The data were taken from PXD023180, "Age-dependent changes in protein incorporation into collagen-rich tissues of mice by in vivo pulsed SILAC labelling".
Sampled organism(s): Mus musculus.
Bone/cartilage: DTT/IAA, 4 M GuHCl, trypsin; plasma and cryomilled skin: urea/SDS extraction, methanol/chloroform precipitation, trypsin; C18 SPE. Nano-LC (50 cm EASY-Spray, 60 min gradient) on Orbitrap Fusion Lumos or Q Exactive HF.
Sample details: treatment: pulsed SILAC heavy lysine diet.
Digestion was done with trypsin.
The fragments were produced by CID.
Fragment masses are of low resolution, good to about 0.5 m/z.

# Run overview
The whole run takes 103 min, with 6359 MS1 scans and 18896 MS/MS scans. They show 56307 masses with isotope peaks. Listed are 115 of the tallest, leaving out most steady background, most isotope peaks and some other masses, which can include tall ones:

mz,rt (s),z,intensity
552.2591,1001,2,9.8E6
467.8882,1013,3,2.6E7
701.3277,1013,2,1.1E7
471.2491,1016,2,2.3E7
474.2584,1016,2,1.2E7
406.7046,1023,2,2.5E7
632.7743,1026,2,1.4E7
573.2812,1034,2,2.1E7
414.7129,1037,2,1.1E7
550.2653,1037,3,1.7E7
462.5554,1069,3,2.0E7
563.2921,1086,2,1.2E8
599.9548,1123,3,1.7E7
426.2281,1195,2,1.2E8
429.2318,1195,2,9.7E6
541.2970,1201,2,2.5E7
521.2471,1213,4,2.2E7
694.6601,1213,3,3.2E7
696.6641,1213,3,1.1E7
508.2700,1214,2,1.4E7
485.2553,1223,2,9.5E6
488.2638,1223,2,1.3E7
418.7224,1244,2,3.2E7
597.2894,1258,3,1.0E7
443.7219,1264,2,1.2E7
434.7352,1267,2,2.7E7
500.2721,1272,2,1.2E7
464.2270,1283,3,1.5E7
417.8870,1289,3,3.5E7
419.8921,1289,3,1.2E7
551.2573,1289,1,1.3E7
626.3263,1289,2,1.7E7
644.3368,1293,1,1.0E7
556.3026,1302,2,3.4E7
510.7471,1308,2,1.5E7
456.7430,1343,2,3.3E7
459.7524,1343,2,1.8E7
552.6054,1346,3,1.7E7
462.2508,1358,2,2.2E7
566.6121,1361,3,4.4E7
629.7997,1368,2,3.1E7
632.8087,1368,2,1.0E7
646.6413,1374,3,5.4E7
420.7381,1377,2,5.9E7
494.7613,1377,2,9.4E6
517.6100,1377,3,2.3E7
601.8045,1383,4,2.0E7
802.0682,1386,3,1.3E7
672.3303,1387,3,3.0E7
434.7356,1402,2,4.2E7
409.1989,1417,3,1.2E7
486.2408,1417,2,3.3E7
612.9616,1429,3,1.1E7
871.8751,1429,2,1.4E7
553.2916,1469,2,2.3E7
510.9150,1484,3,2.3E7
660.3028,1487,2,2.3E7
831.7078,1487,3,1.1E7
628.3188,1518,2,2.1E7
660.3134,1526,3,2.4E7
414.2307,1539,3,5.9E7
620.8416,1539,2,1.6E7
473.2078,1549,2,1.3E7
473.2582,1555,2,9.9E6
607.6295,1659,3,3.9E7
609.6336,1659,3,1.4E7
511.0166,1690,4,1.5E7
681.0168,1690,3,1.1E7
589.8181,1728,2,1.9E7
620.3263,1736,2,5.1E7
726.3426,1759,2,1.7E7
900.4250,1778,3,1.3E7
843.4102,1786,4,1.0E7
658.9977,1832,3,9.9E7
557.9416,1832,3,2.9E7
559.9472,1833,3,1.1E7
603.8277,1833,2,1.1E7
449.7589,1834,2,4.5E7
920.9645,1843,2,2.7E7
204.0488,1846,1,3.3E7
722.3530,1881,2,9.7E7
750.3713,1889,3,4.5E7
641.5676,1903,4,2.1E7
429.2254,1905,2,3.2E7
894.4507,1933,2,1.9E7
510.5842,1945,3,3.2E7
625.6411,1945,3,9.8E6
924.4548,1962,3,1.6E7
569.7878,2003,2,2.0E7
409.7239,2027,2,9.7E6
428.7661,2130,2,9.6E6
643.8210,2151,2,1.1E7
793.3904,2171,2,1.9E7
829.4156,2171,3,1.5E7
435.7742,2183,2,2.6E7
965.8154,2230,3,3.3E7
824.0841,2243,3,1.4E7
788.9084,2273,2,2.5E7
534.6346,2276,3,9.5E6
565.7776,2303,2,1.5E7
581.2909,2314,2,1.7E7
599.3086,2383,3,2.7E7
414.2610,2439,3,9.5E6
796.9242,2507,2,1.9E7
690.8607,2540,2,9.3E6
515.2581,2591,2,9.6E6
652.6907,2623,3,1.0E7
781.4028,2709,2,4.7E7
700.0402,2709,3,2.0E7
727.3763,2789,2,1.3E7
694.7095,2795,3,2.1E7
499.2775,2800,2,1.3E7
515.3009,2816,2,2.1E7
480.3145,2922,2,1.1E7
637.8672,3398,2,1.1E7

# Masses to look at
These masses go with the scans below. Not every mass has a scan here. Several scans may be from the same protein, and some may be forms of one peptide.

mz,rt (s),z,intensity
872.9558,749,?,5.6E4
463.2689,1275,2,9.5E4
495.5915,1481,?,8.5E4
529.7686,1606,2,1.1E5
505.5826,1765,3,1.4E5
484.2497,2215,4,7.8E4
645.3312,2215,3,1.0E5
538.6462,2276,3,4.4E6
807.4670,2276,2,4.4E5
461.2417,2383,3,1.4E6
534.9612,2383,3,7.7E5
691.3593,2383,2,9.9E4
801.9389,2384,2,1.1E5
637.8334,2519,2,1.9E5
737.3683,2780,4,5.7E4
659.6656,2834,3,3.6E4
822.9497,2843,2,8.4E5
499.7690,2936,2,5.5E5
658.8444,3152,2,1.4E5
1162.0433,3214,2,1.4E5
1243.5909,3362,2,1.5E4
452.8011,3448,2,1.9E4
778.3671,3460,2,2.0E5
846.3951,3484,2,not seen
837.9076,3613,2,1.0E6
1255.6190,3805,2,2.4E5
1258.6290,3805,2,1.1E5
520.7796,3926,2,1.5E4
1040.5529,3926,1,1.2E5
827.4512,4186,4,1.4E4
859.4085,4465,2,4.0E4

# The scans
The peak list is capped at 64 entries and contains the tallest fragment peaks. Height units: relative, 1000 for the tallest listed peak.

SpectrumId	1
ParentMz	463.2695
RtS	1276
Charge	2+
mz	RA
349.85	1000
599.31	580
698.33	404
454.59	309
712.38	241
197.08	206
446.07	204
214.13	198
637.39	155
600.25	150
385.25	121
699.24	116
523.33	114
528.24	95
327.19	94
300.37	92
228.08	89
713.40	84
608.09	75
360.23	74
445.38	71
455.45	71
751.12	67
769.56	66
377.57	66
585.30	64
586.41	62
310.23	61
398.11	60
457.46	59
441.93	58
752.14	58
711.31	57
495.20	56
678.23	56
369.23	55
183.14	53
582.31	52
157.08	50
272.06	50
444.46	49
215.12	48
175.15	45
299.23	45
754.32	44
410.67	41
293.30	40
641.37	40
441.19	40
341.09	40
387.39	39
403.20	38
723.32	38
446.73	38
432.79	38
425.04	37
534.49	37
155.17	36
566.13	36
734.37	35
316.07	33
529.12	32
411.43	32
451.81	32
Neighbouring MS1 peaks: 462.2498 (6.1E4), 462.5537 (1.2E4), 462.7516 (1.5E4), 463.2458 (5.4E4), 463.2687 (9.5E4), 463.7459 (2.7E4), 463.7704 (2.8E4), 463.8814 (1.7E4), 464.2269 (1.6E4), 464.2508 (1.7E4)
Putative peptide: RAVAAQPGR, 90%
From: Histone acetyltransferase KAT5 (Kat5, Q8CHK4)
Peak assignments: 349.85 (y7++), 599.31 (y6), 698.33 (y7), 454.59 (precursor-H2O++), 214.13 (y2-H2O), 600.25 (y6 iso1), 385.25 (y8++), 699.24 (y7 iso1), 528.24 (y5), 327.19 (b3), 300.37 (y6++), 228.08 (b2), 310.23 (b3-NH3), 398.11 (b4), 157.08 (y1-H2O), 175.15 (y1), 734.37 (b8-NH3), 529.12 (y5 iso1)

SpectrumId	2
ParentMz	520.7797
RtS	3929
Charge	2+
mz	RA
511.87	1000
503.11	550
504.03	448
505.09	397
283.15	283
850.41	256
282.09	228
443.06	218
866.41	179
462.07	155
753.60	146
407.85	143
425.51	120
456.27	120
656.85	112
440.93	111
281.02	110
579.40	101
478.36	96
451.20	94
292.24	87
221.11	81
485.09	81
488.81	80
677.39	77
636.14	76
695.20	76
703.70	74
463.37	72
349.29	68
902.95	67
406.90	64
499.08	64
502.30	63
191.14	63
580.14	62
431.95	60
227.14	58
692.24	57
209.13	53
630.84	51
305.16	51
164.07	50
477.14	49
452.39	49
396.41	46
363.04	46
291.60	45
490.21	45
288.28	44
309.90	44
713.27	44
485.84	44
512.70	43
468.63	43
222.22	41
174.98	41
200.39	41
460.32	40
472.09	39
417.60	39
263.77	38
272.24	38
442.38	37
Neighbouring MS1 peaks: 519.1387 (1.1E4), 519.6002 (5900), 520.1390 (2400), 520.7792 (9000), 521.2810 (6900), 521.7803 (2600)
Putative peptide: [+43.0058]-FTGLQYLR, 90%
From: Lumican (Lum, P51885)
Peak assignments: 511.87 (precursor-H2O++), 850.41 (y7), 866.41 (b7), 462.07 (b4), 579.40 (y4), 451.20 (y3), 292.24 (b2), 349.29 (b3), 191.14 (b1), 692.24 (y5), 288.28 (y2), 174.98 (y1)

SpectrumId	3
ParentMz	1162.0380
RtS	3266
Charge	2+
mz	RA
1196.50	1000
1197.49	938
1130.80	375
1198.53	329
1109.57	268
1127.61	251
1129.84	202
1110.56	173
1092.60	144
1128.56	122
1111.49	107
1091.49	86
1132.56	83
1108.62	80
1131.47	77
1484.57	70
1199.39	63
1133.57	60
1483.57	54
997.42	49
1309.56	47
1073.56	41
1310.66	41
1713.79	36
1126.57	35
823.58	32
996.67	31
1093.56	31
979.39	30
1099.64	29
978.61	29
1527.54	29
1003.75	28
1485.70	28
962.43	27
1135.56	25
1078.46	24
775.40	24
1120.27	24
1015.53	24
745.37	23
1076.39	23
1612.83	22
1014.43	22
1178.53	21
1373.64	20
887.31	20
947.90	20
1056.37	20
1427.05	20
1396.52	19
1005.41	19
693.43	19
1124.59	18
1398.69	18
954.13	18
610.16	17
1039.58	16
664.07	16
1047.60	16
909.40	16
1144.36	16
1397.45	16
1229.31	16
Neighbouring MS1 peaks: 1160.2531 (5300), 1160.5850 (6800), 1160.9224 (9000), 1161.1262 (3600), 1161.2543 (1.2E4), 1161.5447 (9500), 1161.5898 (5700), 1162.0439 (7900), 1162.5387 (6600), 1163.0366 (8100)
Putative peptide: LDGNPLTQ[+0.9840]SSLPPDM[+15.9949]YEC[+57.0215]LR, 90%
From: Lumican (Lum, P51885)
Peak assignments: 1196.50 (y9), 1197.49 (y9 iso1), 1109.57 (b11-H2O), 1127.61 (b11), 1128.56 (b11 iso1), 1483.57 (y12), 997.42 (b10-NH3), 1309.56 (y10), 1310.66 (y10 iso1), 1713.79 (y14), 962.43 (y16++), 1612.83 (y13), 1014.43 (b10), 1178.53 (y9-H2O), 909.40 (b9-H2O)

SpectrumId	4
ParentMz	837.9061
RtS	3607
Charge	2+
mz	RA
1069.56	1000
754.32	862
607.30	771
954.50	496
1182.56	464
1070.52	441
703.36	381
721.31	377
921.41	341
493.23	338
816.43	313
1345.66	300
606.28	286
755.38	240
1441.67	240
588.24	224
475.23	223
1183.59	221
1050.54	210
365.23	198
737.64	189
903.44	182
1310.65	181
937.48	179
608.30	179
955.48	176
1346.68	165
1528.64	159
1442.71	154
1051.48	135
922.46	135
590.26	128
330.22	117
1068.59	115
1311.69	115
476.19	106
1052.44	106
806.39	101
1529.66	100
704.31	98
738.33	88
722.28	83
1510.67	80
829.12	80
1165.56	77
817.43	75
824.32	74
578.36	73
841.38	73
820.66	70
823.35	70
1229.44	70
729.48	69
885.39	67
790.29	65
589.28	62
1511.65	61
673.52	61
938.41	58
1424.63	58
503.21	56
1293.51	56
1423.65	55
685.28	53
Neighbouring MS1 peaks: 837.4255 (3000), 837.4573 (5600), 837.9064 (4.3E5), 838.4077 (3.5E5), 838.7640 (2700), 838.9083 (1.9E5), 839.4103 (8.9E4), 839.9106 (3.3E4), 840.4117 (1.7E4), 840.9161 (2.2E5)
Putative peptide: SLEYLDLSFNQMSK, 99%
From: Lumican (Lum, P51885)
Peak assignments: 1069.56 (y9), 754.32 (y6), 607.30 (y5), 954.50 (y8), 1182.56 (y10), 1070.52 (y9 iso1), 703.36 (b6-H2O), 721.31 (b6), 921.41 (b8), 493.23 (y4 or b4), 816.43 (b7-H2O), 1345.66 (y11), 606.28 (b5), 755.38 (y6 iso1), 1441.67 (b12), 588.24 (b5-H2O), 475.23 (b4-H2O or y4-H2O), 1183.59 (y10 iso1), 1050.54 (b9-H2O), 365.23 (y3), 903.44 (b8-H2O), 1310.65 (b11), 937.48 (y8-NH3), 608.30 (y5 iso1), 955.48 (y8 iso1), 1346.68 (y11 iso1), 1528.64 (b13), 1442.71 (b12 iso1), 922.46 (b8 iso1), 590.26 (y5-NH3), 330.22 (b3), 1068.59 (b9), 1311.69 (b11 iso1), 806.39 (a7), 1529.66 (b13 iso1), 704.31 (b6-H2O iso1), 738.33 (y12++), 722.28 (b6 iso1), 1510.67 (b13-H2O), 829.12 (precursor-H2O++), 824.32 (y7-NH3), 578.36 (a5), 841.38 (y7), 823.35 (y7-H2O), 673.52 (y11++), 938.41 (y8-NH3 iso1), 1424.63 (b12-NH3), 1293.51 (b11-NH3), 1423.65 (b12-H2O)

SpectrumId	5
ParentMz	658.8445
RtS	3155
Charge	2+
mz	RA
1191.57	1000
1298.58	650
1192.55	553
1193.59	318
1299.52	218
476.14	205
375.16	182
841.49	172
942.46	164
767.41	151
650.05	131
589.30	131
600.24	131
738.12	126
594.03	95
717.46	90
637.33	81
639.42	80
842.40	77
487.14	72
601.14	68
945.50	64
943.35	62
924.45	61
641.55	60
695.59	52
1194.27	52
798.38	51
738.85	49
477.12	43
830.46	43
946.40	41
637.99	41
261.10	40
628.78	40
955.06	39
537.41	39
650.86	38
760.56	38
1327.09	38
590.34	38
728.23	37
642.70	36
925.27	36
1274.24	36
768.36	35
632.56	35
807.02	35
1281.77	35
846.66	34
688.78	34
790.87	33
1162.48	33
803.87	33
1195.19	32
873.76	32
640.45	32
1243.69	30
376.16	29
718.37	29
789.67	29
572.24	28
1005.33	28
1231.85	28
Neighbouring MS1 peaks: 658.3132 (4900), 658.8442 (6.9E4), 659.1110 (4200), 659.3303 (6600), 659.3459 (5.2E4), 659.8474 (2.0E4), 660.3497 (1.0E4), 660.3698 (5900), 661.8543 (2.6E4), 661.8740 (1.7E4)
Putative peptide: [+43.0058]-SLQDLQLTNNK, 90%
From: Lumican (Lum, P51885)
Peak assignments: 476.14 (y4), 375.16 (y3), 841.49 (b7), 942.46 (b8), 650.05 (precursor-H2O++), 589.30 (y5), 600.24 (b5), 594.03 (y10++), 717.46 (y6), 842.40 (b7 iso1), 487.14 (b4), 601.14 (b5 iso1), 945.50 (y8), 943.35 (b8 iso1), 924.45 (b8-H2O), 477.12 (y4 iso1), 830.46 (y7), 946.40 (y8 iso1), 261.10 (y2), 537.41 (y9++), 590.34 (y5 iso1), 728.23 (b6), 925.27 (b8-H2O iso1), 376.16 (y3 iso1), 718.37 (y6 iso1)

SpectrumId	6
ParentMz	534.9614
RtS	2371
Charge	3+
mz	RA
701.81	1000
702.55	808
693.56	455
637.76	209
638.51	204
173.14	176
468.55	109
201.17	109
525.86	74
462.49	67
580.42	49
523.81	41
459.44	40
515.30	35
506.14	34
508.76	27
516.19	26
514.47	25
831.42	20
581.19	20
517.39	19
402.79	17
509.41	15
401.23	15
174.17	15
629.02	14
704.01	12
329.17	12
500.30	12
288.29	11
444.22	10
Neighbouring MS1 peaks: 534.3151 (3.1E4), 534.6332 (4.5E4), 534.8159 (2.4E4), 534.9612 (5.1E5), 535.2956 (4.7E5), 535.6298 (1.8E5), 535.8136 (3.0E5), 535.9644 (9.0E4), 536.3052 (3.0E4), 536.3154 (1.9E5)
Putative peptide: SLQDLQ[+0.9840]LTNNKISK, 65%; alternatively SLQDLQLTNN[+0.9840]KISK, 15%; alternatively SLQDLQLTN[+0.9840]NKISK, 15%
The peaks do not settle the modification site.
From: Lumican (Lum, P51885)
Peak assignments under the best match: 701.81 (y12++), 637.76 (y11++), 173.14 (a2), 468.55 (y12+++), 201.17 (b2), 580.42 (y10++), 523.81 (y9++), 459.44 (y8++), 506.14 (y13+++)

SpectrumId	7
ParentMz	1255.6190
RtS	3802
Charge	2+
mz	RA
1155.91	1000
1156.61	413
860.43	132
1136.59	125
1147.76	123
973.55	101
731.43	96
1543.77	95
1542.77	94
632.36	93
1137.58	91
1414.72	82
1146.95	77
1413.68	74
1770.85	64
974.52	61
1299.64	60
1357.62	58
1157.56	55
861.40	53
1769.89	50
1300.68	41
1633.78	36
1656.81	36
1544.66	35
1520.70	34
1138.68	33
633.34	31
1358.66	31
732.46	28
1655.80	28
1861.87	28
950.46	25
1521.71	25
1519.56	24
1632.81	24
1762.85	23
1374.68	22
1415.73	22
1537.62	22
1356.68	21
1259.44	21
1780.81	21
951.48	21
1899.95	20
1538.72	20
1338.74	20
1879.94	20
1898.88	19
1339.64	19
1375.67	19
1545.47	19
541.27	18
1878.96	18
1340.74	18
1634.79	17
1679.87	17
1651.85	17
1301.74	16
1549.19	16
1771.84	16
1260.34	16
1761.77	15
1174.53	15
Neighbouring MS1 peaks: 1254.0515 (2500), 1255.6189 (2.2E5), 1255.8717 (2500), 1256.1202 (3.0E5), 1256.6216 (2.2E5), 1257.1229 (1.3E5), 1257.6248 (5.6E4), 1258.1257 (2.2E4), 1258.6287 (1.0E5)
Putative peptide: SIPTVNENLENYYLEVNELEK, 99%
From: Lumican (Lum, P51885)
Peak assignments: 1155.91 (y19++), 860.43 (y7), 1136.59 (y9), 973.55 (y8), 731.43 (y6), 1543.77 (y12 iso1), 1542.77 (y12), 632.36 (y5), 1137.58 (y9 iso1), 1413.68 (y11), 1770.85 (y14 iso1), 974.52 (y8 iso1), 1299.64 (y10), 1357.62 (b12-NH3), 861.40 (y7 iso1), 1769.89 (y14), 1300.68 (y10 iso1), 1633.78 (b14-NH3), 1520.70 (b13-NH3), 633.34 (y5 iso1), 1358.66 (b12-NH3 iso1), 732.46 (y6 iso1), 1655.80 (y13), 1861.87 (b16-NH3), 1521.71 (b13-NH3 iso1), 1632.81 (b14-H2O), 1762.85 (b15-NH3), 1374.68 (b12), 1537.62 (b13), 1356.68 (b12-H2O), 1538.72 (b13 iso1), 1879.94 (b16 iso1), 1375.67 (b12 iso1), 1878.96 (b16), 1634.79 (b14-NH3 iso1)

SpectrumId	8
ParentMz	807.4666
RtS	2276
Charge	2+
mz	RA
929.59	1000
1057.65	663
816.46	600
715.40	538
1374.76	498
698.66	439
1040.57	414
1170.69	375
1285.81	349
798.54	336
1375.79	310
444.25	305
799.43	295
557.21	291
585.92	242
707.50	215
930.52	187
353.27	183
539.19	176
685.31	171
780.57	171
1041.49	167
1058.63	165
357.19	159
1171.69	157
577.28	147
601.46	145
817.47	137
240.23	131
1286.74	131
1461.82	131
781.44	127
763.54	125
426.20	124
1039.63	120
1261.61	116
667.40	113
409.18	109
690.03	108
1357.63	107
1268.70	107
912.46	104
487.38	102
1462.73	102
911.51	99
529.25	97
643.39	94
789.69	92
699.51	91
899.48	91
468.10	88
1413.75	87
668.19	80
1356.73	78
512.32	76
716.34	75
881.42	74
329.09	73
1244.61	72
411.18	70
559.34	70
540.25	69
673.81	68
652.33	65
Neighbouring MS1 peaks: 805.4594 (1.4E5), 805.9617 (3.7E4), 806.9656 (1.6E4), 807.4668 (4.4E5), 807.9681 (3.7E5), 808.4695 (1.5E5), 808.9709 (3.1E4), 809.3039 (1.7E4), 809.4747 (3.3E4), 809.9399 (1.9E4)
Putative peptide: SLQDLQLTNNK[+6.0201]ISK[+6.0201], 99%
From: Lumican (Lum, P51885)
Peak assignments: 929.59 (y8), 1057.65 (y9), 816.46 (y7), 715.40 (y6), 1374.76 (b12), 1040.57 (y9-NH3), 1170.69 (y10), 1285.81 (y11), 798.54 (precursor-H2O++), 1375.79 (b12 iso1), 444.25 (b4), 557.21 (b5), 585.92 (y10++), 707.50 (y12++), 930.52 (y8 iso1), 353.27 (y3), 539.19 (b5-H2O), 685.31 (b6), 1041.49 (y9-NH3 iso1), 1058.63 (y9 iso1), 1171.69 (y10 iso1), 601.46 (y5), 817.47 (y7 iso1), 240.23 (y2), 1286.74 (y11 iso1), 1461.82 (b13), 426.20 (b4-H2O), 1039.63 (y9-H2O), 1261.61 (b11), 667.40 (b6-H2O), 1268.70 (y11-NH3), 487.38 (y4), 1462.73 (b13 iso1), 529.25 (a5), 643.39 (y11++), 899.48 (b8), 1413.75 (y12), 1356.73 (b12-H2O), 716.34 (y6 iso1), 881.42 (b8-H2O), 329.09 (b3), 1244.61 (b11-NH3)

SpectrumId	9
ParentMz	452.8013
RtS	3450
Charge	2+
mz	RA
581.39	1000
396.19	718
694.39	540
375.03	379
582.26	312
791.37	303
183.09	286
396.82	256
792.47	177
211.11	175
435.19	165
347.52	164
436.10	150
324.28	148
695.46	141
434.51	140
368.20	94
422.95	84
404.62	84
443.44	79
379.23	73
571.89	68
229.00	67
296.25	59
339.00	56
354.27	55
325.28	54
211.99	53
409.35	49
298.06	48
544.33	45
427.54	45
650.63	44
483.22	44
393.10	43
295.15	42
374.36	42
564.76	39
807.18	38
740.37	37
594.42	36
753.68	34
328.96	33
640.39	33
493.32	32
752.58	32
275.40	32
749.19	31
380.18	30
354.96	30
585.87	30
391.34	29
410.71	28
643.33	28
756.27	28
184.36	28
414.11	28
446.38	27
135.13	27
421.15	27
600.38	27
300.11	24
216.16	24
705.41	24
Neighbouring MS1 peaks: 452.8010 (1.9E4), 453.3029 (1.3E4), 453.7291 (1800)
Putative peptide: LPLPALFK[+6.0201], 99%
From: Alpha-2-antiplasmin (Serpinf2, Q61247)
Peak assignments: 581.39 (y5), 396.19 (y7++ or y3-NH3), 694.39 (y6), 582.26 (y5 iso1), 791.37 (y7), 183.09 (a2), 792.47 (y7 iso1), 211.11 (b2), 324.28 (b3), 695.46 (y6 iso1), 296.25 (a3), 752.58 (b7), 135.13 (y1-H2O), 300.11 (y2)

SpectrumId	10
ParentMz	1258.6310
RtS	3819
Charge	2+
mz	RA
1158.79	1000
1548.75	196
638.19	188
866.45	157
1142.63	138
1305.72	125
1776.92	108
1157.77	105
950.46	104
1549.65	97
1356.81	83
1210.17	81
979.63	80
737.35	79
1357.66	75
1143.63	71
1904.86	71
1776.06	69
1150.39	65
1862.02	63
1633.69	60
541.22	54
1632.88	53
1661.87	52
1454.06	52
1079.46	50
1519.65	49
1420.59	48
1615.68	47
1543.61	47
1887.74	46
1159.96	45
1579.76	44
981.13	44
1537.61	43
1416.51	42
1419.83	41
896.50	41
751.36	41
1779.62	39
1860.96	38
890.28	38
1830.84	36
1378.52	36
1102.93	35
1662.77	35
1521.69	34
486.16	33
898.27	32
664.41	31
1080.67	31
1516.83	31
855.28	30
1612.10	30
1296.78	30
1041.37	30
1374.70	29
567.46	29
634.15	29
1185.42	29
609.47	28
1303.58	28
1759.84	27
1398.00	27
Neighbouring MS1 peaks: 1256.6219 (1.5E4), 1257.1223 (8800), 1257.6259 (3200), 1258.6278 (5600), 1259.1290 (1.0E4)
Compared with scan 7, the neutral mass is about 6.02 Da heavier. The peaks in common include scan 7's b12 and b13. Moved by the same mass: scan 7's y5 to 638.19, y6 to 737.35, y7 to 866.45, y8 to 979.63, y9 to 1142.63.
Putative peptide: SIPTVNENLENYYLEVNELEK[+6.0201], 99%
From: Lumican (Lum, P51885)
Peak assignments: 1158.79 (y19++), 1548.75 (y12), 638.19 (y5), 866.45 (y7), 1142.63 (y9), 1305.72 (y10), 950.46 (b9-H2O), 1549.65 (y12 iso1), 1356.81 (b12-H2O), 979.63 (y8), 737.35 (y6), 1143.63 (y9 iso1), 1904.86 (y15), 1776.06 (y14), 1862.02 (b16-NH3), 1633.69 (b14-NH3), 1632.88 (b14-H2O), 1661.87 (y13), 1079.46 (b10-H2O), 1519.65 (b13-H2O), 1537.61 (b13), 1419.83 (y11), 1860.96 (b16-H2O), 1662.77 (y13 iso1), 855.28 (b8), 1374.70 (b12)

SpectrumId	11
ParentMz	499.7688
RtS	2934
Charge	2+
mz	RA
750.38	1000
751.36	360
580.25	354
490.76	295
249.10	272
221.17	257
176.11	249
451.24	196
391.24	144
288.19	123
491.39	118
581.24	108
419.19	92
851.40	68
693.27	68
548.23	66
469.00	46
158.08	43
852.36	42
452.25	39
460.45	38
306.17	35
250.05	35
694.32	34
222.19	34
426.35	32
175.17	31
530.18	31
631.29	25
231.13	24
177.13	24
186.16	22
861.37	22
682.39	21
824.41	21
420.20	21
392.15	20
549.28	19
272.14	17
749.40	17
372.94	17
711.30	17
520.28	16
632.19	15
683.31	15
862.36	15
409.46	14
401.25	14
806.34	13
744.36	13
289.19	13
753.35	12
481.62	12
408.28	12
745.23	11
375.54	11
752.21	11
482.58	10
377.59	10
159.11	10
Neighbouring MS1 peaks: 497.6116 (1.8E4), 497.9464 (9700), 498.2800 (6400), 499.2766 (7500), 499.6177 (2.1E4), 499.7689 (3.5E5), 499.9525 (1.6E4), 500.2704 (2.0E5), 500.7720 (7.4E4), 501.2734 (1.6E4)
Relative to scan 2, the neutral mass is about 42.02 Da lighter. Shared peaks include scan 2's y1, y2 and y3. Moved by the same mass: that scan's b7 to 824.41.
Putative peptide: FTGLQ[+0.9840]YLR, 99%
From: Lumican (Lum, P51885)
Peak assignments: 750.38 (y6), 751.36 (y6 iso1), 580.25 (y4), 490.76 (precursor-H2O++), 249.10 (b2), 221.17 (a2), 451.24 (y3), 391.24 (a4), 288.19 (y2), 581.24 (y4 iso1), 419.19 (b4), 851.40 (y7), 548.23 (b5), 158.08 (y1-NH3), 852.36 (y7 iso1), 452.25 (y3 iso1), 306.17 (b3), 426.35 (y7++), 175.17 (y1), 530.18 (b5-H2O), 231.13 (b2-H2O), 824.41 (b7), 420.20 (b4 iso1), 549.28 (b5 iso1)

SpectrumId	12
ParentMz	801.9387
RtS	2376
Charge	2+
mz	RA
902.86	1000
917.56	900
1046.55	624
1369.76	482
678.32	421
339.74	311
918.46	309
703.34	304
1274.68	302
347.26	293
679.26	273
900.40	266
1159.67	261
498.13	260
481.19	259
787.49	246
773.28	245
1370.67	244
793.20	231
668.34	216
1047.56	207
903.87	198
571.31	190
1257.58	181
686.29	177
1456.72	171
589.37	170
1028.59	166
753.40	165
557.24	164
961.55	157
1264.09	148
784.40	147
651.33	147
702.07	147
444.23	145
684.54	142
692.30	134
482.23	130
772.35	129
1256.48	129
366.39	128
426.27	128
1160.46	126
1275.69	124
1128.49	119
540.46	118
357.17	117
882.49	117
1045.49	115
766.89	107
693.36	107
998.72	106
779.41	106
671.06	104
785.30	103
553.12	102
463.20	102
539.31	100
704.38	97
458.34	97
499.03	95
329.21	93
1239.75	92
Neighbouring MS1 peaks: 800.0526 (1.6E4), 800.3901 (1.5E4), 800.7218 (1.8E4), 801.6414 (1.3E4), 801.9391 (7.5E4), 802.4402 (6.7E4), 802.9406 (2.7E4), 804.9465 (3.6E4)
Relative to scan 8, this peptide measures about 11.06 Da lighter. Shared peaks include that scan's b3, b4 and b5. Moved by the same mass, divided by the ion's charge: scan 8's y9 to 1046.55, y10 to 1159.67, y11 to 1274.68, y12++ to 702.07.
Putative peptide: SLQDLQ[+0.9840]LTNNKISK, 98%
From: Lumican (Lum, P51885)
Peak assignments: 917.56 (y8), 1046.55 (y9), 1369.76 (b12), 918.46 (y8 iso1), 703.34 (y6), 1274.68 (y11), 347.26 (y3), 900.40 (b8), 1159.67 (y10), 1370.67 (b12 iso1), 793.20 (precursor-H2O++), 668.34 (b6-H2O), 1047.56 (y9 iso1), 571.31 (y5-H2O or y10-H2O++), 686.29 (b6), 1456.72 (b13), 589.37 (y5), 1028.59 (y9-H2O), 557.24 (b5), 702.07 (y12++), 444.23 (b4), 426.27 (b4-H2O), 1275.69 (y11 iso1), 1128.49 (b10), 882.49 (b8-H2O), 539.31 (b5-H2O), 704.38 (y6 iso1), 329.21 (b3)

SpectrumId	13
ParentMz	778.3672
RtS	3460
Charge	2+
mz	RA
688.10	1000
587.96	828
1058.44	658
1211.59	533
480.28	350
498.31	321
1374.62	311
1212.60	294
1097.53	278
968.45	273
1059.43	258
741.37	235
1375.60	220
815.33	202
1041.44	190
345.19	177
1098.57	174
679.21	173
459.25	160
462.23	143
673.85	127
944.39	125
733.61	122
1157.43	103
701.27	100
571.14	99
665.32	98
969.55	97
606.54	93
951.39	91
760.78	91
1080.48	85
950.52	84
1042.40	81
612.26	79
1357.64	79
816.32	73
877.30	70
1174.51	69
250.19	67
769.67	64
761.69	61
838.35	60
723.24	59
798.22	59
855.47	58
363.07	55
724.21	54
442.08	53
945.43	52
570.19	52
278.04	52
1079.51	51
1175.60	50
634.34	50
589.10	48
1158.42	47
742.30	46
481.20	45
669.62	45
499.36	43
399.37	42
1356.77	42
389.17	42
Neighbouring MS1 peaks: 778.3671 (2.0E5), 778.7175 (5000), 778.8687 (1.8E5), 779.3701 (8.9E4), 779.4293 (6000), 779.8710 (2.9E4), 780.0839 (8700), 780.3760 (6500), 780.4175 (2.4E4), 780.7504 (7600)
Compared with scan 7, the neutral mass is about 954.50 Da lighter. Shared peaks include that scan's b12. Moved by the same mass: scan 7's y10 to 345.19 (y2 here), y11 to 459.25 (y3 here), y13 to 701.27 (y5 here), y14 to 815.33 (y6 here).
Putative peptide: SIPTVNENLENYY, 99%
From: Lumican (Lum, P51885)
Peak assignments: 1058.44 (y8), 1211.59 (b11), 480.28 (b5-H2O), 498.31 (b5), 1374.62 (b12), 1212.60 (b11 iso1), 1097.53 (b10), 968.45 (b9), 1059.43 (y8 iso1), 741.37 (b7), 1375.60 (b12 iso1), 815.33 (y6), 1041.44 (y8-NH3), 345.19 (y2), 1098.57 (b10 iso1), 459.25 (y3), 944.39 (y7), 1157.43 (y9), 701.27 (y5), 571.14 (y4-NH3), 969.55 (b9 iso1), 951.39 (b9-NH3), 1080.48 (b10-NH3), 950.52 (b9-H2O), 1042.40 (y8-NH3 iso1), 612.26 (b6), 1357.64 (b12-NH3), 816.32 (y6 iso1), 838.35 (b8-NH3), 723.24 (b7-H2O), 798.22 (y6-NH3), 855.47 (b8), 442.08 (y3-NH3), 945.43 (y7 iso1), 570.19 (y4-H2O), 1079.51 (b10-H2O), 1158.42 (y9 iso1), 742.30 (b7 iso1), 481.20 (b5-H2O iso1), 499.36 (b5 iso1), 1356.77 (b12-H2O)

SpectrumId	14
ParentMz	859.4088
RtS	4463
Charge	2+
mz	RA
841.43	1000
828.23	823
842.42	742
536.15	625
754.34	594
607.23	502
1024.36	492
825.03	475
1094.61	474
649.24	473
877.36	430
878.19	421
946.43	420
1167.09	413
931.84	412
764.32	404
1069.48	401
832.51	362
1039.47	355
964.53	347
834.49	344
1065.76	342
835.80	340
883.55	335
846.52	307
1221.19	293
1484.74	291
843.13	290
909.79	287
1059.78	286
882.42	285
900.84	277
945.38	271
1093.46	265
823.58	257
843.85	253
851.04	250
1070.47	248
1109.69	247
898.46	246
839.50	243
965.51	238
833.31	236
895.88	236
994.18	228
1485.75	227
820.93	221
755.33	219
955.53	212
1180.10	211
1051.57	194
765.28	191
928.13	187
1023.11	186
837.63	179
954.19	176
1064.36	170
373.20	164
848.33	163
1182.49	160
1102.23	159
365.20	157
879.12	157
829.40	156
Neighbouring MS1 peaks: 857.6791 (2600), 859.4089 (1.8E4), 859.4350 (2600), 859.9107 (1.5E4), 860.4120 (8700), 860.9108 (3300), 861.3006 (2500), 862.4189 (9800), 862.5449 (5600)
Against scan 4, this peptide measures about 43.01 Da heavier. The peaks in common include scan 4's y3, y5, y6, y7, y9 and y10. Moved by the same mass: scan 4's b3 to 373.20, b5 to 649.24, b6 to 764.32, b8 to 964.53, b12 to 1484.74.
Putative peptide: [+43.0058]-SLEYLDLSFNQMSK, 90%
From: Lumican (Lum, P51885)
Peak assignments: 841.43 (y7), 536.15 (b4), 754.34 (y6), 607.23 (y5), 649.24 (b5), 877.36 (b7), 946.43 (b8-H2O), 764.32 (b6), 1069.48 (y9), 964.53 (b8), 1484.74 (b12), 1093.46 (b9-H2O), 1070.47 (y9 iso1), 965.51 (b8 iso1), 1485.75 (b12 iso1), 755.33 (y6 iso1), 765.28 (b6 iso1), 373.20 (b3), 1182.49 (y10), 365.20 (y3)

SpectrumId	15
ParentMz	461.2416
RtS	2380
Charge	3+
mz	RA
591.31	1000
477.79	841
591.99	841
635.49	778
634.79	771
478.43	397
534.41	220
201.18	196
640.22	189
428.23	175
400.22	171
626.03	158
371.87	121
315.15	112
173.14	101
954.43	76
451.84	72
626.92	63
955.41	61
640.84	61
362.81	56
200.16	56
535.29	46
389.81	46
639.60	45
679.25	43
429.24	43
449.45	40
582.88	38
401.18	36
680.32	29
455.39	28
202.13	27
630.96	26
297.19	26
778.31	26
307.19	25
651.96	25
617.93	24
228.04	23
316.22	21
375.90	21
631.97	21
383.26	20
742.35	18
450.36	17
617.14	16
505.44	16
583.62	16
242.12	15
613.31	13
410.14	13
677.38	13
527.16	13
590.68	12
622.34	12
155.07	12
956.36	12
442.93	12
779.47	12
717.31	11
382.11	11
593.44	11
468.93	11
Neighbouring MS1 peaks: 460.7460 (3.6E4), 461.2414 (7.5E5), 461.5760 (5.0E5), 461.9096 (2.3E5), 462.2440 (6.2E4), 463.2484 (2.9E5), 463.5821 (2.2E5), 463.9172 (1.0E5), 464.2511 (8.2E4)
Putative peptide: ISNIPDEYFKR, 99%
From: Lumican (Lum, P51885)
Peak assignments: 591.31 (y9++), 477.79 (y7++), 634.79 (y10++), 534.41 (y8++), 201.18 (b2), 640.22 (b6), 428.23 (b4), 400.22 (a4), 626.03 (y10-H2O++), 371.87 (y5++), 315.15 (b3), 173.14 (a2), 954.43 (y7), 297.19 (b3-H2O), 307.19 (y4++), 742.35 (y5)

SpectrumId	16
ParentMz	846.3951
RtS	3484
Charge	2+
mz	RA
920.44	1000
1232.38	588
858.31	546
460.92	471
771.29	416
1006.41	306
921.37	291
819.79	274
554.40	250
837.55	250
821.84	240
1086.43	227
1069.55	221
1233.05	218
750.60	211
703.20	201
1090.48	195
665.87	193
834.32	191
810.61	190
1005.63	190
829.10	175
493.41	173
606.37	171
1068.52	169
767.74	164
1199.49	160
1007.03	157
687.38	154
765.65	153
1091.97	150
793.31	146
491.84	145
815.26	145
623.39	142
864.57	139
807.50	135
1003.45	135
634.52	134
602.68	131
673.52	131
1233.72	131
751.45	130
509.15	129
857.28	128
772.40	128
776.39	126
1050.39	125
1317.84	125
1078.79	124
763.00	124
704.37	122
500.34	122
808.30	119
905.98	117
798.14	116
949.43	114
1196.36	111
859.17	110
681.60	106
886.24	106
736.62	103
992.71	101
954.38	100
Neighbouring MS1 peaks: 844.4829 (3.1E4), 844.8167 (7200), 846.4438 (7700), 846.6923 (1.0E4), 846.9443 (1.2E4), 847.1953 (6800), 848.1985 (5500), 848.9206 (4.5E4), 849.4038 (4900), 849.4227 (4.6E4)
Against scan 4, this peptide measures about 16.98 Da heavier. The peaks in common include that scan's b5 and b9. Shifted by that mass: scan 4's y6 to 771.29, y7 to 858.31, y9 to 1086.43, y10 to 1199.49.
Putative peptide: SLEYLDLSFN[+0.9840]QM[+15.9949]SK, 70%; alternatively SLEYLDLSFNQ[+0.9840]M[+15.9949]SK, 20%
The peaks do not settle the modification site.
From: Lumican (Lum, P51885)
Peak assignments under the best match: 858.31 (y7), 771.29 (y6), 837.55 (precursor-H2O++), 1086.43 (y9), 703.20 (b6-H2O), 834.32 (b7), 606.37 (b5), 1068.52 (b9), 1199.49 (y10), 509.15 (y4), 772.40 (y6 iso1), 1050.39 (b9-H2O), 859.17 (y7 iso1), 954.38 (y8-NH3)

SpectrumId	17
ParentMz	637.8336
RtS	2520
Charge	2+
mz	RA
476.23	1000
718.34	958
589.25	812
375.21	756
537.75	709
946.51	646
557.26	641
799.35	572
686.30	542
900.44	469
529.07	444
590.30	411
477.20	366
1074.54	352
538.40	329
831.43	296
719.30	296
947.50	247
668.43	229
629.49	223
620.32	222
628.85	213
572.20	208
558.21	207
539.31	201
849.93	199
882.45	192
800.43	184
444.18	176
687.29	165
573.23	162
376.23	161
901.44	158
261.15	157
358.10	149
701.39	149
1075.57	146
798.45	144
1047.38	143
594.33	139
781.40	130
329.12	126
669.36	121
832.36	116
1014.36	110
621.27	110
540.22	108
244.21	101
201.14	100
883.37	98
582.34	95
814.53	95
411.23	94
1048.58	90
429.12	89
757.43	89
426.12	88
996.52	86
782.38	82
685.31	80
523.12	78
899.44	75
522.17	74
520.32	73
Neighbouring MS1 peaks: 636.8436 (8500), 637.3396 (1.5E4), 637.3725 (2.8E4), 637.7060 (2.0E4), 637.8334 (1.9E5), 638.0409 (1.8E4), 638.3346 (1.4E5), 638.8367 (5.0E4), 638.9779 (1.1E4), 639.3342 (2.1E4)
Against scan 12, this peptide measures about 328.21 Da lighter. The peaks in common include scan 12's b3, b4, b5, b6 and b8. Shifted by that mass: that scan's y5 to 261.15 (y2 here), y6 to 375.21 (y3 here), y8 to 589.25 (y5 here), y9 to 718.34 (y6 here), y10 to 831.43 (y7 here).
Putative peptide: SLQDLQ[+0.9840]LTNNK, 90%
From: Lumican (Lum, P51885)
Peak assignments: 476.23 (y4), 718.34 (y6), 589.25 (y5), 375.21 (y3), 537.75 (y9++), 946.51 (y8), 557.26 (b5), 799.35 (b7), 686.30 (b6), 900.44 (b8), 590.30 (y5 iso1), 477.20 (y4 iso1), 1074.54 (y9), 831.43 (y7), 719.30 (y6 iso1), 947.50 (y8 iso1), 628.85 (precursor-H2O++), 558.21 (b5 iso1), 882.45 (b8-H2O), 800.43 (b7 iso1), 444.18 (b4), 687.29 (b6 iso1), 376.23 (y3 iso1), 901.44 (b8 iso1), 261.15 (y2), 358.10 (y3-NH3), 1075.57 (y9 iso1), 594.33 (y10++), 781.40 (b7-H2O), 329.12 (b3), 832.36 (y7 iso1), 1014.36 (b9), 201.14 (b2), 426.12 (b4-H2O), 996.52 (b9-H2O)

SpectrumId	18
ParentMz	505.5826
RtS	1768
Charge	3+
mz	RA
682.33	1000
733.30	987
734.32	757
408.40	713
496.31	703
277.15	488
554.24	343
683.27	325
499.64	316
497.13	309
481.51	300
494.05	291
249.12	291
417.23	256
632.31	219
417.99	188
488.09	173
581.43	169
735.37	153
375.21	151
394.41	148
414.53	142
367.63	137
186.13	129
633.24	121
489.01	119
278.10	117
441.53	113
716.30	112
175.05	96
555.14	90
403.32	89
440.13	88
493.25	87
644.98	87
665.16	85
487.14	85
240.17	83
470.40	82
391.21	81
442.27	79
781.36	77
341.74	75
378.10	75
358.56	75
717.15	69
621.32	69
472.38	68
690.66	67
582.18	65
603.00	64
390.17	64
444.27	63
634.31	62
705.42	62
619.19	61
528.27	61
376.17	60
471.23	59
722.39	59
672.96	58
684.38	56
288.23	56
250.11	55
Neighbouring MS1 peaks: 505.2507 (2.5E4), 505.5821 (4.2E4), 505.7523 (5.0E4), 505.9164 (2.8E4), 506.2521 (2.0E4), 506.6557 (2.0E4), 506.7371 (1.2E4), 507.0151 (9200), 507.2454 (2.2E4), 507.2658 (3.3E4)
Putative peptide: AHYGGFTVQNEASK[+6.0201], 99%
From: Fibrinogen beta chain (Fgb, Q8K0E8)
Peak assignments: 682.33 (y6), 408.40 (b8-H2O++), 554.24 (y5), 683.27 (y6 iso1), 499.64 (precursor-H2O+++), 481.51 (b9++), 417.23 (b8++), 367.63 (b7++), 716.30 (b7-H2O), 555.14 (y5 iso1), 440.13 (y4), 240.17 (y2), 391.21 (y7++), 781.36 (y7), 341.74 (y6++), 603.00 (b11++), 722.39 (y13++)

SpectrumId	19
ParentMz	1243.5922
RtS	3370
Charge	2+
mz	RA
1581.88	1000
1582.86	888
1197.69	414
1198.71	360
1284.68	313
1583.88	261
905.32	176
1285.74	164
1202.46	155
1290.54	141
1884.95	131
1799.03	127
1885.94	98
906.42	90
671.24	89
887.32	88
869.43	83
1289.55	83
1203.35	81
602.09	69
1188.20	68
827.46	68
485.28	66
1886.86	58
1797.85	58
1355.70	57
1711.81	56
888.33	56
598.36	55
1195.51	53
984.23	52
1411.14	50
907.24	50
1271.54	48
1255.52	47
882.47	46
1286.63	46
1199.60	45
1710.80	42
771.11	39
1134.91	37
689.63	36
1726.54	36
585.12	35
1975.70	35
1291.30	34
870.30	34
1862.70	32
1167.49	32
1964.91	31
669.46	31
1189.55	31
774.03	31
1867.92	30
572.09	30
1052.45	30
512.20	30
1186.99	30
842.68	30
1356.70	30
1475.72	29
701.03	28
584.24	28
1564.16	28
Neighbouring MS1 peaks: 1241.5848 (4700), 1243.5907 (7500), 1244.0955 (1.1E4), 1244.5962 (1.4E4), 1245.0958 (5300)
Putative peptide: EEEDVSSEPEASPSADTTILFVK[+6.0201], 90%
From: Translocon-associated protein subunit alpha (Ssr1, Q9CY50)
Peak assignments: 1581.88 (y15), 1582.86 (y15 iso1), 1197.69 (y11), 1198.71 (y11 iso1), 1284.68 (y12), 905.32 (b8), 1285.74 (y12 iso1), 1202.46 (b11), 1884.95 (y18), 1885.94 (y18 iso1), 906.42 (b8 iso1), 671.24 (b6-H2O), 887.32 (b8-H2O), 1289.55 (b12), 1203.35 (b11 iso1), 602.09 (b5), 827.46 (y7), 485.28 (b4-H2O), 1797.85 (y17), 1355.70 (y13), 1271.54 (b12-H2O), 1710.80 (y16), 1867.92 (y18-NH3), 512.20 (y4), 1356.70 (y13 iso1), 584.24 (b5-H2O)

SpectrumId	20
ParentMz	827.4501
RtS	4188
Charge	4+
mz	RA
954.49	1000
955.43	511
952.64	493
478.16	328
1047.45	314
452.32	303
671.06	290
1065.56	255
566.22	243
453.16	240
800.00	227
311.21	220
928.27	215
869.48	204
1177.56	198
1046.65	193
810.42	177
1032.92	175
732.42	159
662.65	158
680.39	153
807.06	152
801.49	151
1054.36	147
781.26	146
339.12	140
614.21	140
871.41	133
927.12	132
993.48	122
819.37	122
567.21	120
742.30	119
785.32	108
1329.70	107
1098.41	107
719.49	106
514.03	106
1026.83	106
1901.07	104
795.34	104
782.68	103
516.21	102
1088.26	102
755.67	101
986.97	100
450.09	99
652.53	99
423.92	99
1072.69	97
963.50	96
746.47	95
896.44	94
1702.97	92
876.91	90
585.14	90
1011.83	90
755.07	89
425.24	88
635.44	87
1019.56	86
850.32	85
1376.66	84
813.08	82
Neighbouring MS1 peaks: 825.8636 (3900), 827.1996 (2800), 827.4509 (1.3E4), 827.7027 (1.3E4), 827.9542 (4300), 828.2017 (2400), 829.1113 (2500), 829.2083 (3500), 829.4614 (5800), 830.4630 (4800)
Putative peptide: LPAGLPTSLLTLYLDNNKISNIPDEYFKR at M+1, 60%; alternatively LPAGLPTSLLTLYLDNNKISN[+0.9840]IPDEYFKR, 20%; alternatively anything else, 20%
A deamidated peptide is hard to tell from a heavier isotope of the unmodified one.
From: Lumican (Lum, P51885), if the peptide is right
Peak assignments under the best match: 954.49 (y7), 955.43 (y7 iso1), 952.64 (y24+++), 478.16 (y7++), 452.32 (b5), 671.06 (b13++), 311.21 (a4), 869.48 (y14++), 1177.56 (b12), 1046.65 (b11-H2O), 1032.92 (y27+++), 1054.36 (b20-H2O++), 339.12 (b4), 927.12 (y15++), 742.30 (y5), 785.32 (b15++), 719.49 (b8-H2O), 755.67 (y12++), 450.09 (y3), 963.50 (b10 or b18++), 1019.56 (b19++), 850.32 (b9)

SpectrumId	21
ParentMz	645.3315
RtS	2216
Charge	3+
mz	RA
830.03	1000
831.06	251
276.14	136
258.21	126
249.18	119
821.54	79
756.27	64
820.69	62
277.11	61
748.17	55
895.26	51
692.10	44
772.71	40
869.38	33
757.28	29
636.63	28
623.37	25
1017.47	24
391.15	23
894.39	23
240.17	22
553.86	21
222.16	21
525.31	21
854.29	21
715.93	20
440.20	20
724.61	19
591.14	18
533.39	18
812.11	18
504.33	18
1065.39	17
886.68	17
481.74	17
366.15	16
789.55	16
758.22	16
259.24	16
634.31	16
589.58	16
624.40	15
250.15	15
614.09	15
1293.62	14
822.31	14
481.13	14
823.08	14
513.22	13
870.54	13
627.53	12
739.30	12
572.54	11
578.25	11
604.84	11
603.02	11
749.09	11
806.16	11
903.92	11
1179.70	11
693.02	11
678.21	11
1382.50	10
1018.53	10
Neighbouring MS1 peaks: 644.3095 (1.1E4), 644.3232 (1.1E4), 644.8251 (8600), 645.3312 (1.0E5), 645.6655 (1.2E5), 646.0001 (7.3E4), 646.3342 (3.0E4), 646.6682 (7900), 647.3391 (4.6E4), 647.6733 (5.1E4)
Putative peptide: YLYLRNNQIDHIDEK, 99%
From: Lumican (Lum, P51885)
Peak assignments: 830.03 (b13++), 276.14 (y2), 258.21 (y2-H2O), 249.18 (a2), 756.27 (y6), 748.17 (y12++), 772.71 (b12++), 869.38 (y7), 757.28 (y6 iso1), 623.37 (y5-H2O), 391.15 (y3), 894.39 (b14++), 525.31 (a4), 715.93 (b11++), 1293.62 (b10), 870.54 (y7 iso1)

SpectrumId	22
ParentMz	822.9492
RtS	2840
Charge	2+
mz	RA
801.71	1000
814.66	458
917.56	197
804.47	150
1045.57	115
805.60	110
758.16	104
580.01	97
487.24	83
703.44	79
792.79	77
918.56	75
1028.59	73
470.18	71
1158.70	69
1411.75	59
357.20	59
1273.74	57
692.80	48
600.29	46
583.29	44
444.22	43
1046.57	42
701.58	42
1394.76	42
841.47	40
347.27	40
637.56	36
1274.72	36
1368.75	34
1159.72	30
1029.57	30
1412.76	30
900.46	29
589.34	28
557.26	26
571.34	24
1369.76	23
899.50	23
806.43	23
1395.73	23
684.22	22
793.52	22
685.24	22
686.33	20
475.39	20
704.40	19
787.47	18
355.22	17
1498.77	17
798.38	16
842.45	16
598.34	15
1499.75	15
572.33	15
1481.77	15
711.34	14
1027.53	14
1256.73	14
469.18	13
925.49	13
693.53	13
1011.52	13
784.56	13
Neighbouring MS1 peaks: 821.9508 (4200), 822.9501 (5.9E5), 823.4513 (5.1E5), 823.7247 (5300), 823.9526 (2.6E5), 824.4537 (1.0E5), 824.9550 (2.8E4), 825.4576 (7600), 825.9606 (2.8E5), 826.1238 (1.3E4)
Against scan 5, the neutral mass is about 328.21 Da heavier. The peaks in common include that scan's b4, b5 and b7. Shifted by that mass: scan 5's y2 to 589.34 (y5 here), y3 to 703.44 (y6 here), y4 to 804.47 (y7 here), y5 to 917.56 (y8 here), y6 to 1045.57 (y9 here).
Putative peptide: [+43.0058]-SLQDLQLTNNKISK, 85%; alternatively anything else, 15%
From: Lumican (Lum, P51885)
Peak assignments: 917.56 (y8), 804.47 (y7), 1045.57 (y9), 758.16 (y13++), 580.01 (y10++), 487.24 (b4), 703.44 (y6), 918.56 (y8 iso1), 470.18 (b4-NH3), 1158.70 (y10), 1411.75 (b12), 1273.74 (y11), 600.29 (b5), 583.29 (b5-NH3), 1046.57 (y9 iso1), 701.58 (y12++), 1394.76 (b12-NH3), 841.47 (b7), 347.27 (y3), 637.56 (y11++), 1274.72 (y11 iso1), 1159.72 (y10 iso1), 1412.76 (b12 iso1), 900.46 (y8-NH3), 589.34 (y5), 571.34 (y5-H2O), 899.50 (y8-H2O), 1395.73 (b12-NH3 iso1), 475.39 (y4), 704.40 (y6 iso1), 355.22 (b3-NH3), 1498.77 (b13), 842.45 (b7 iso1), 1499.75 (b13 iso1), 711.34 (b6-NH3), 469.18 (b4-H2O), 925.49 (b8-NH3)

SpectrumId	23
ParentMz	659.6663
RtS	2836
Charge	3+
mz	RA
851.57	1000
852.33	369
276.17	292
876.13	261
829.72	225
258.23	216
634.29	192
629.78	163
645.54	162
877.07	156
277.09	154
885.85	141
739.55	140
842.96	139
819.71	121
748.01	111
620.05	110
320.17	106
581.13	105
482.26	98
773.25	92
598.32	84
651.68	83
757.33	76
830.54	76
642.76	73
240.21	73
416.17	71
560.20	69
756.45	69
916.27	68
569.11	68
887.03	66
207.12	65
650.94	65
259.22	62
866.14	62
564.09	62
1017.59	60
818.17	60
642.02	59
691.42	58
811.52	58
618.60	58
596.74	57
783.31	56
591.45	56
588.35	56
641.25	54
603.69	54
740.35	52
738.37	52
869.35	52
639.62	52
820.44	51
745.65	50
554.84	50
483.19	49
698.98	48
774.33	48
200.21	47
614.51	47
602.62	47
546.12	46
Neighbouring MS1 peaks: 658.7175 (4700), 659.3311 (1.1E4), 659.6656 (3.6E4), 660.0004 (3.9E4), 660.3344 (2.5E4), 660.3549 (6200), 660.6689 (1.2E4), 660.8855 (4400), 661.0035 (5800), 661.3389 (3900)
Compared with scan 21, this peptide measures about 43.00 Da heavier. Shared peaks include scan 21's y2, y6, y7 and y12++. Moved by the same mass, divided by the ion's charge: that scan's b13++ to 851.57.
Putative peptide: [+43.0058]-YLYLRNNQIDHIDEK, 85%; alternatively anything else, 15%
From: Lumican (Lum, P51885)
Peak assignments: 851.57 (b13++), 276.17 (y2), 829.72 (y13++), 258.23 (y2-H2O), 885.85 (y14++), 748.01 (y12++), 320.17 (b2), 756.45 (y6), 207.12 (b1), 691.42 (y11++), 641.25 (y5), 738.37 (y6-H2O), 869.35 (y7), 554.84 (b8++)

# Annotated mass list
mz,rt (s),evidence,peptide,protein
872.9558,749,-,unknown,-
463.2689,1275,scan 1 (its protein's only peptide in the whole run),RAVAAQPGR,Kat5 (rests on one peptide)
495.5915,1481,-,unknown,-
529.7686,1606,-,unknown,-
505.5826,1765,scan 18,AHYGGFTVQNEASK[+6.0201],Fgb
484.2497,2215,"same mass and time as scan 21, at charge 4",YLYLRNNQIDHIDEK,Lum
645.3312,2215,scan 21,YLYLRNNQIDHIDEK,Lum
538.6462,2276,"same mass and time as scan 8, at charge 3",SLQDLQLTNNK[+6.0201]ISK[+6.0201],Lum
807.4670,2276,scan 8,SLQDLQLTNNK[+6.0201]ISK[+6.0201],Lum
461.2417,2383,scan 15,ISNIPDEYFKR,Lum
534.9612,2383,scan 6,SLQDLQ[+0.9840]LTNNKISK (site uncertain),Lum
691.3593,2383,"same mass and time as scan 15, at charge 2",ISNIPDEYFKR,Lum
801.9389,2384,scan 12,SLQDLQ[+0.9840]LTNNKISK,Lum
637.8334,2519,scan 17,SLQDLQ[+0.9840]LTNNK,Lum
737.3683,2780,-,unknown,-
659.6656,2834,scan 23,[+43.0058]-YLYLRNNQIDHIDEK,Lum
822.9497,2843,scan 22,[+43.0058]-SLQDLQLTNNKISK,Lum
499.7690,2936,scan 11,FTGLQ[+0.9840]YLR,Lum
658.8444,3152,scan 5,[+43.0058]-SLQDLQLTNNK,Lum
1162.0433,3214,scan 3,LDGNPLTQ[+0.9840]SSLPPDM[+15.9949]YEC[+57.0215]LR,Lum
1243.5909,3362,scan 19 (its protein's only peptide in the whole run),EEEDVSSEPEASPSADTTILFVK[+6.0201],Ssr1 (rests on one peptide)
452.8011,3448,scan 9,LPLPALFK[+6.0201],Serpinf2
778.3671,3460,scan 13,SIPTVNENLENYY,Lum
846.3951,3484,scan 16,SLEYLDLSFN[+0.9840]QM[+15.9949]SK (site uncertain),Lum
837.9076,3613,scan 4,SLEYLDLSFNQMSK,Lum
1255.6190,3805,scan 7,SIPTVNENLENYYLEVNELEK,Lum
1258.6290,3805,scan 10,SIPTVNENLENYYLEVNELEK[+6.0201],Lum
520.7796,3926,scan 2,[+43.0058]-FTGLQYLR,Lum
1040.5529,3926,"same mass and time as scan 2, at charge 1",[+43.0058]-FTGLQYLR,Lum
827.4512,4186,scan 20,LPAGLPTSLLTLYLDNNKISNIPDEYFKR at M+1 (uncertain),"Lum, if the peptide is right"
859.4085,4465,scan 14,[+43.0058]-SLEYLDLSFNQMSK,Lum

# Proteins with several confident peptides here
- Scans 2, 3, 4, 5, 6, 7, 8, 10, 11, 12, 13, 14, 15, 16, 17, 21, 22 and 23: 9 peptides of Lumican (Lum, P51885). These scans cover residues 70-84, 138-151, 185-198, 217-235, 268-288 and 311-330 of its 338 residues. Scan 20 may belong here too.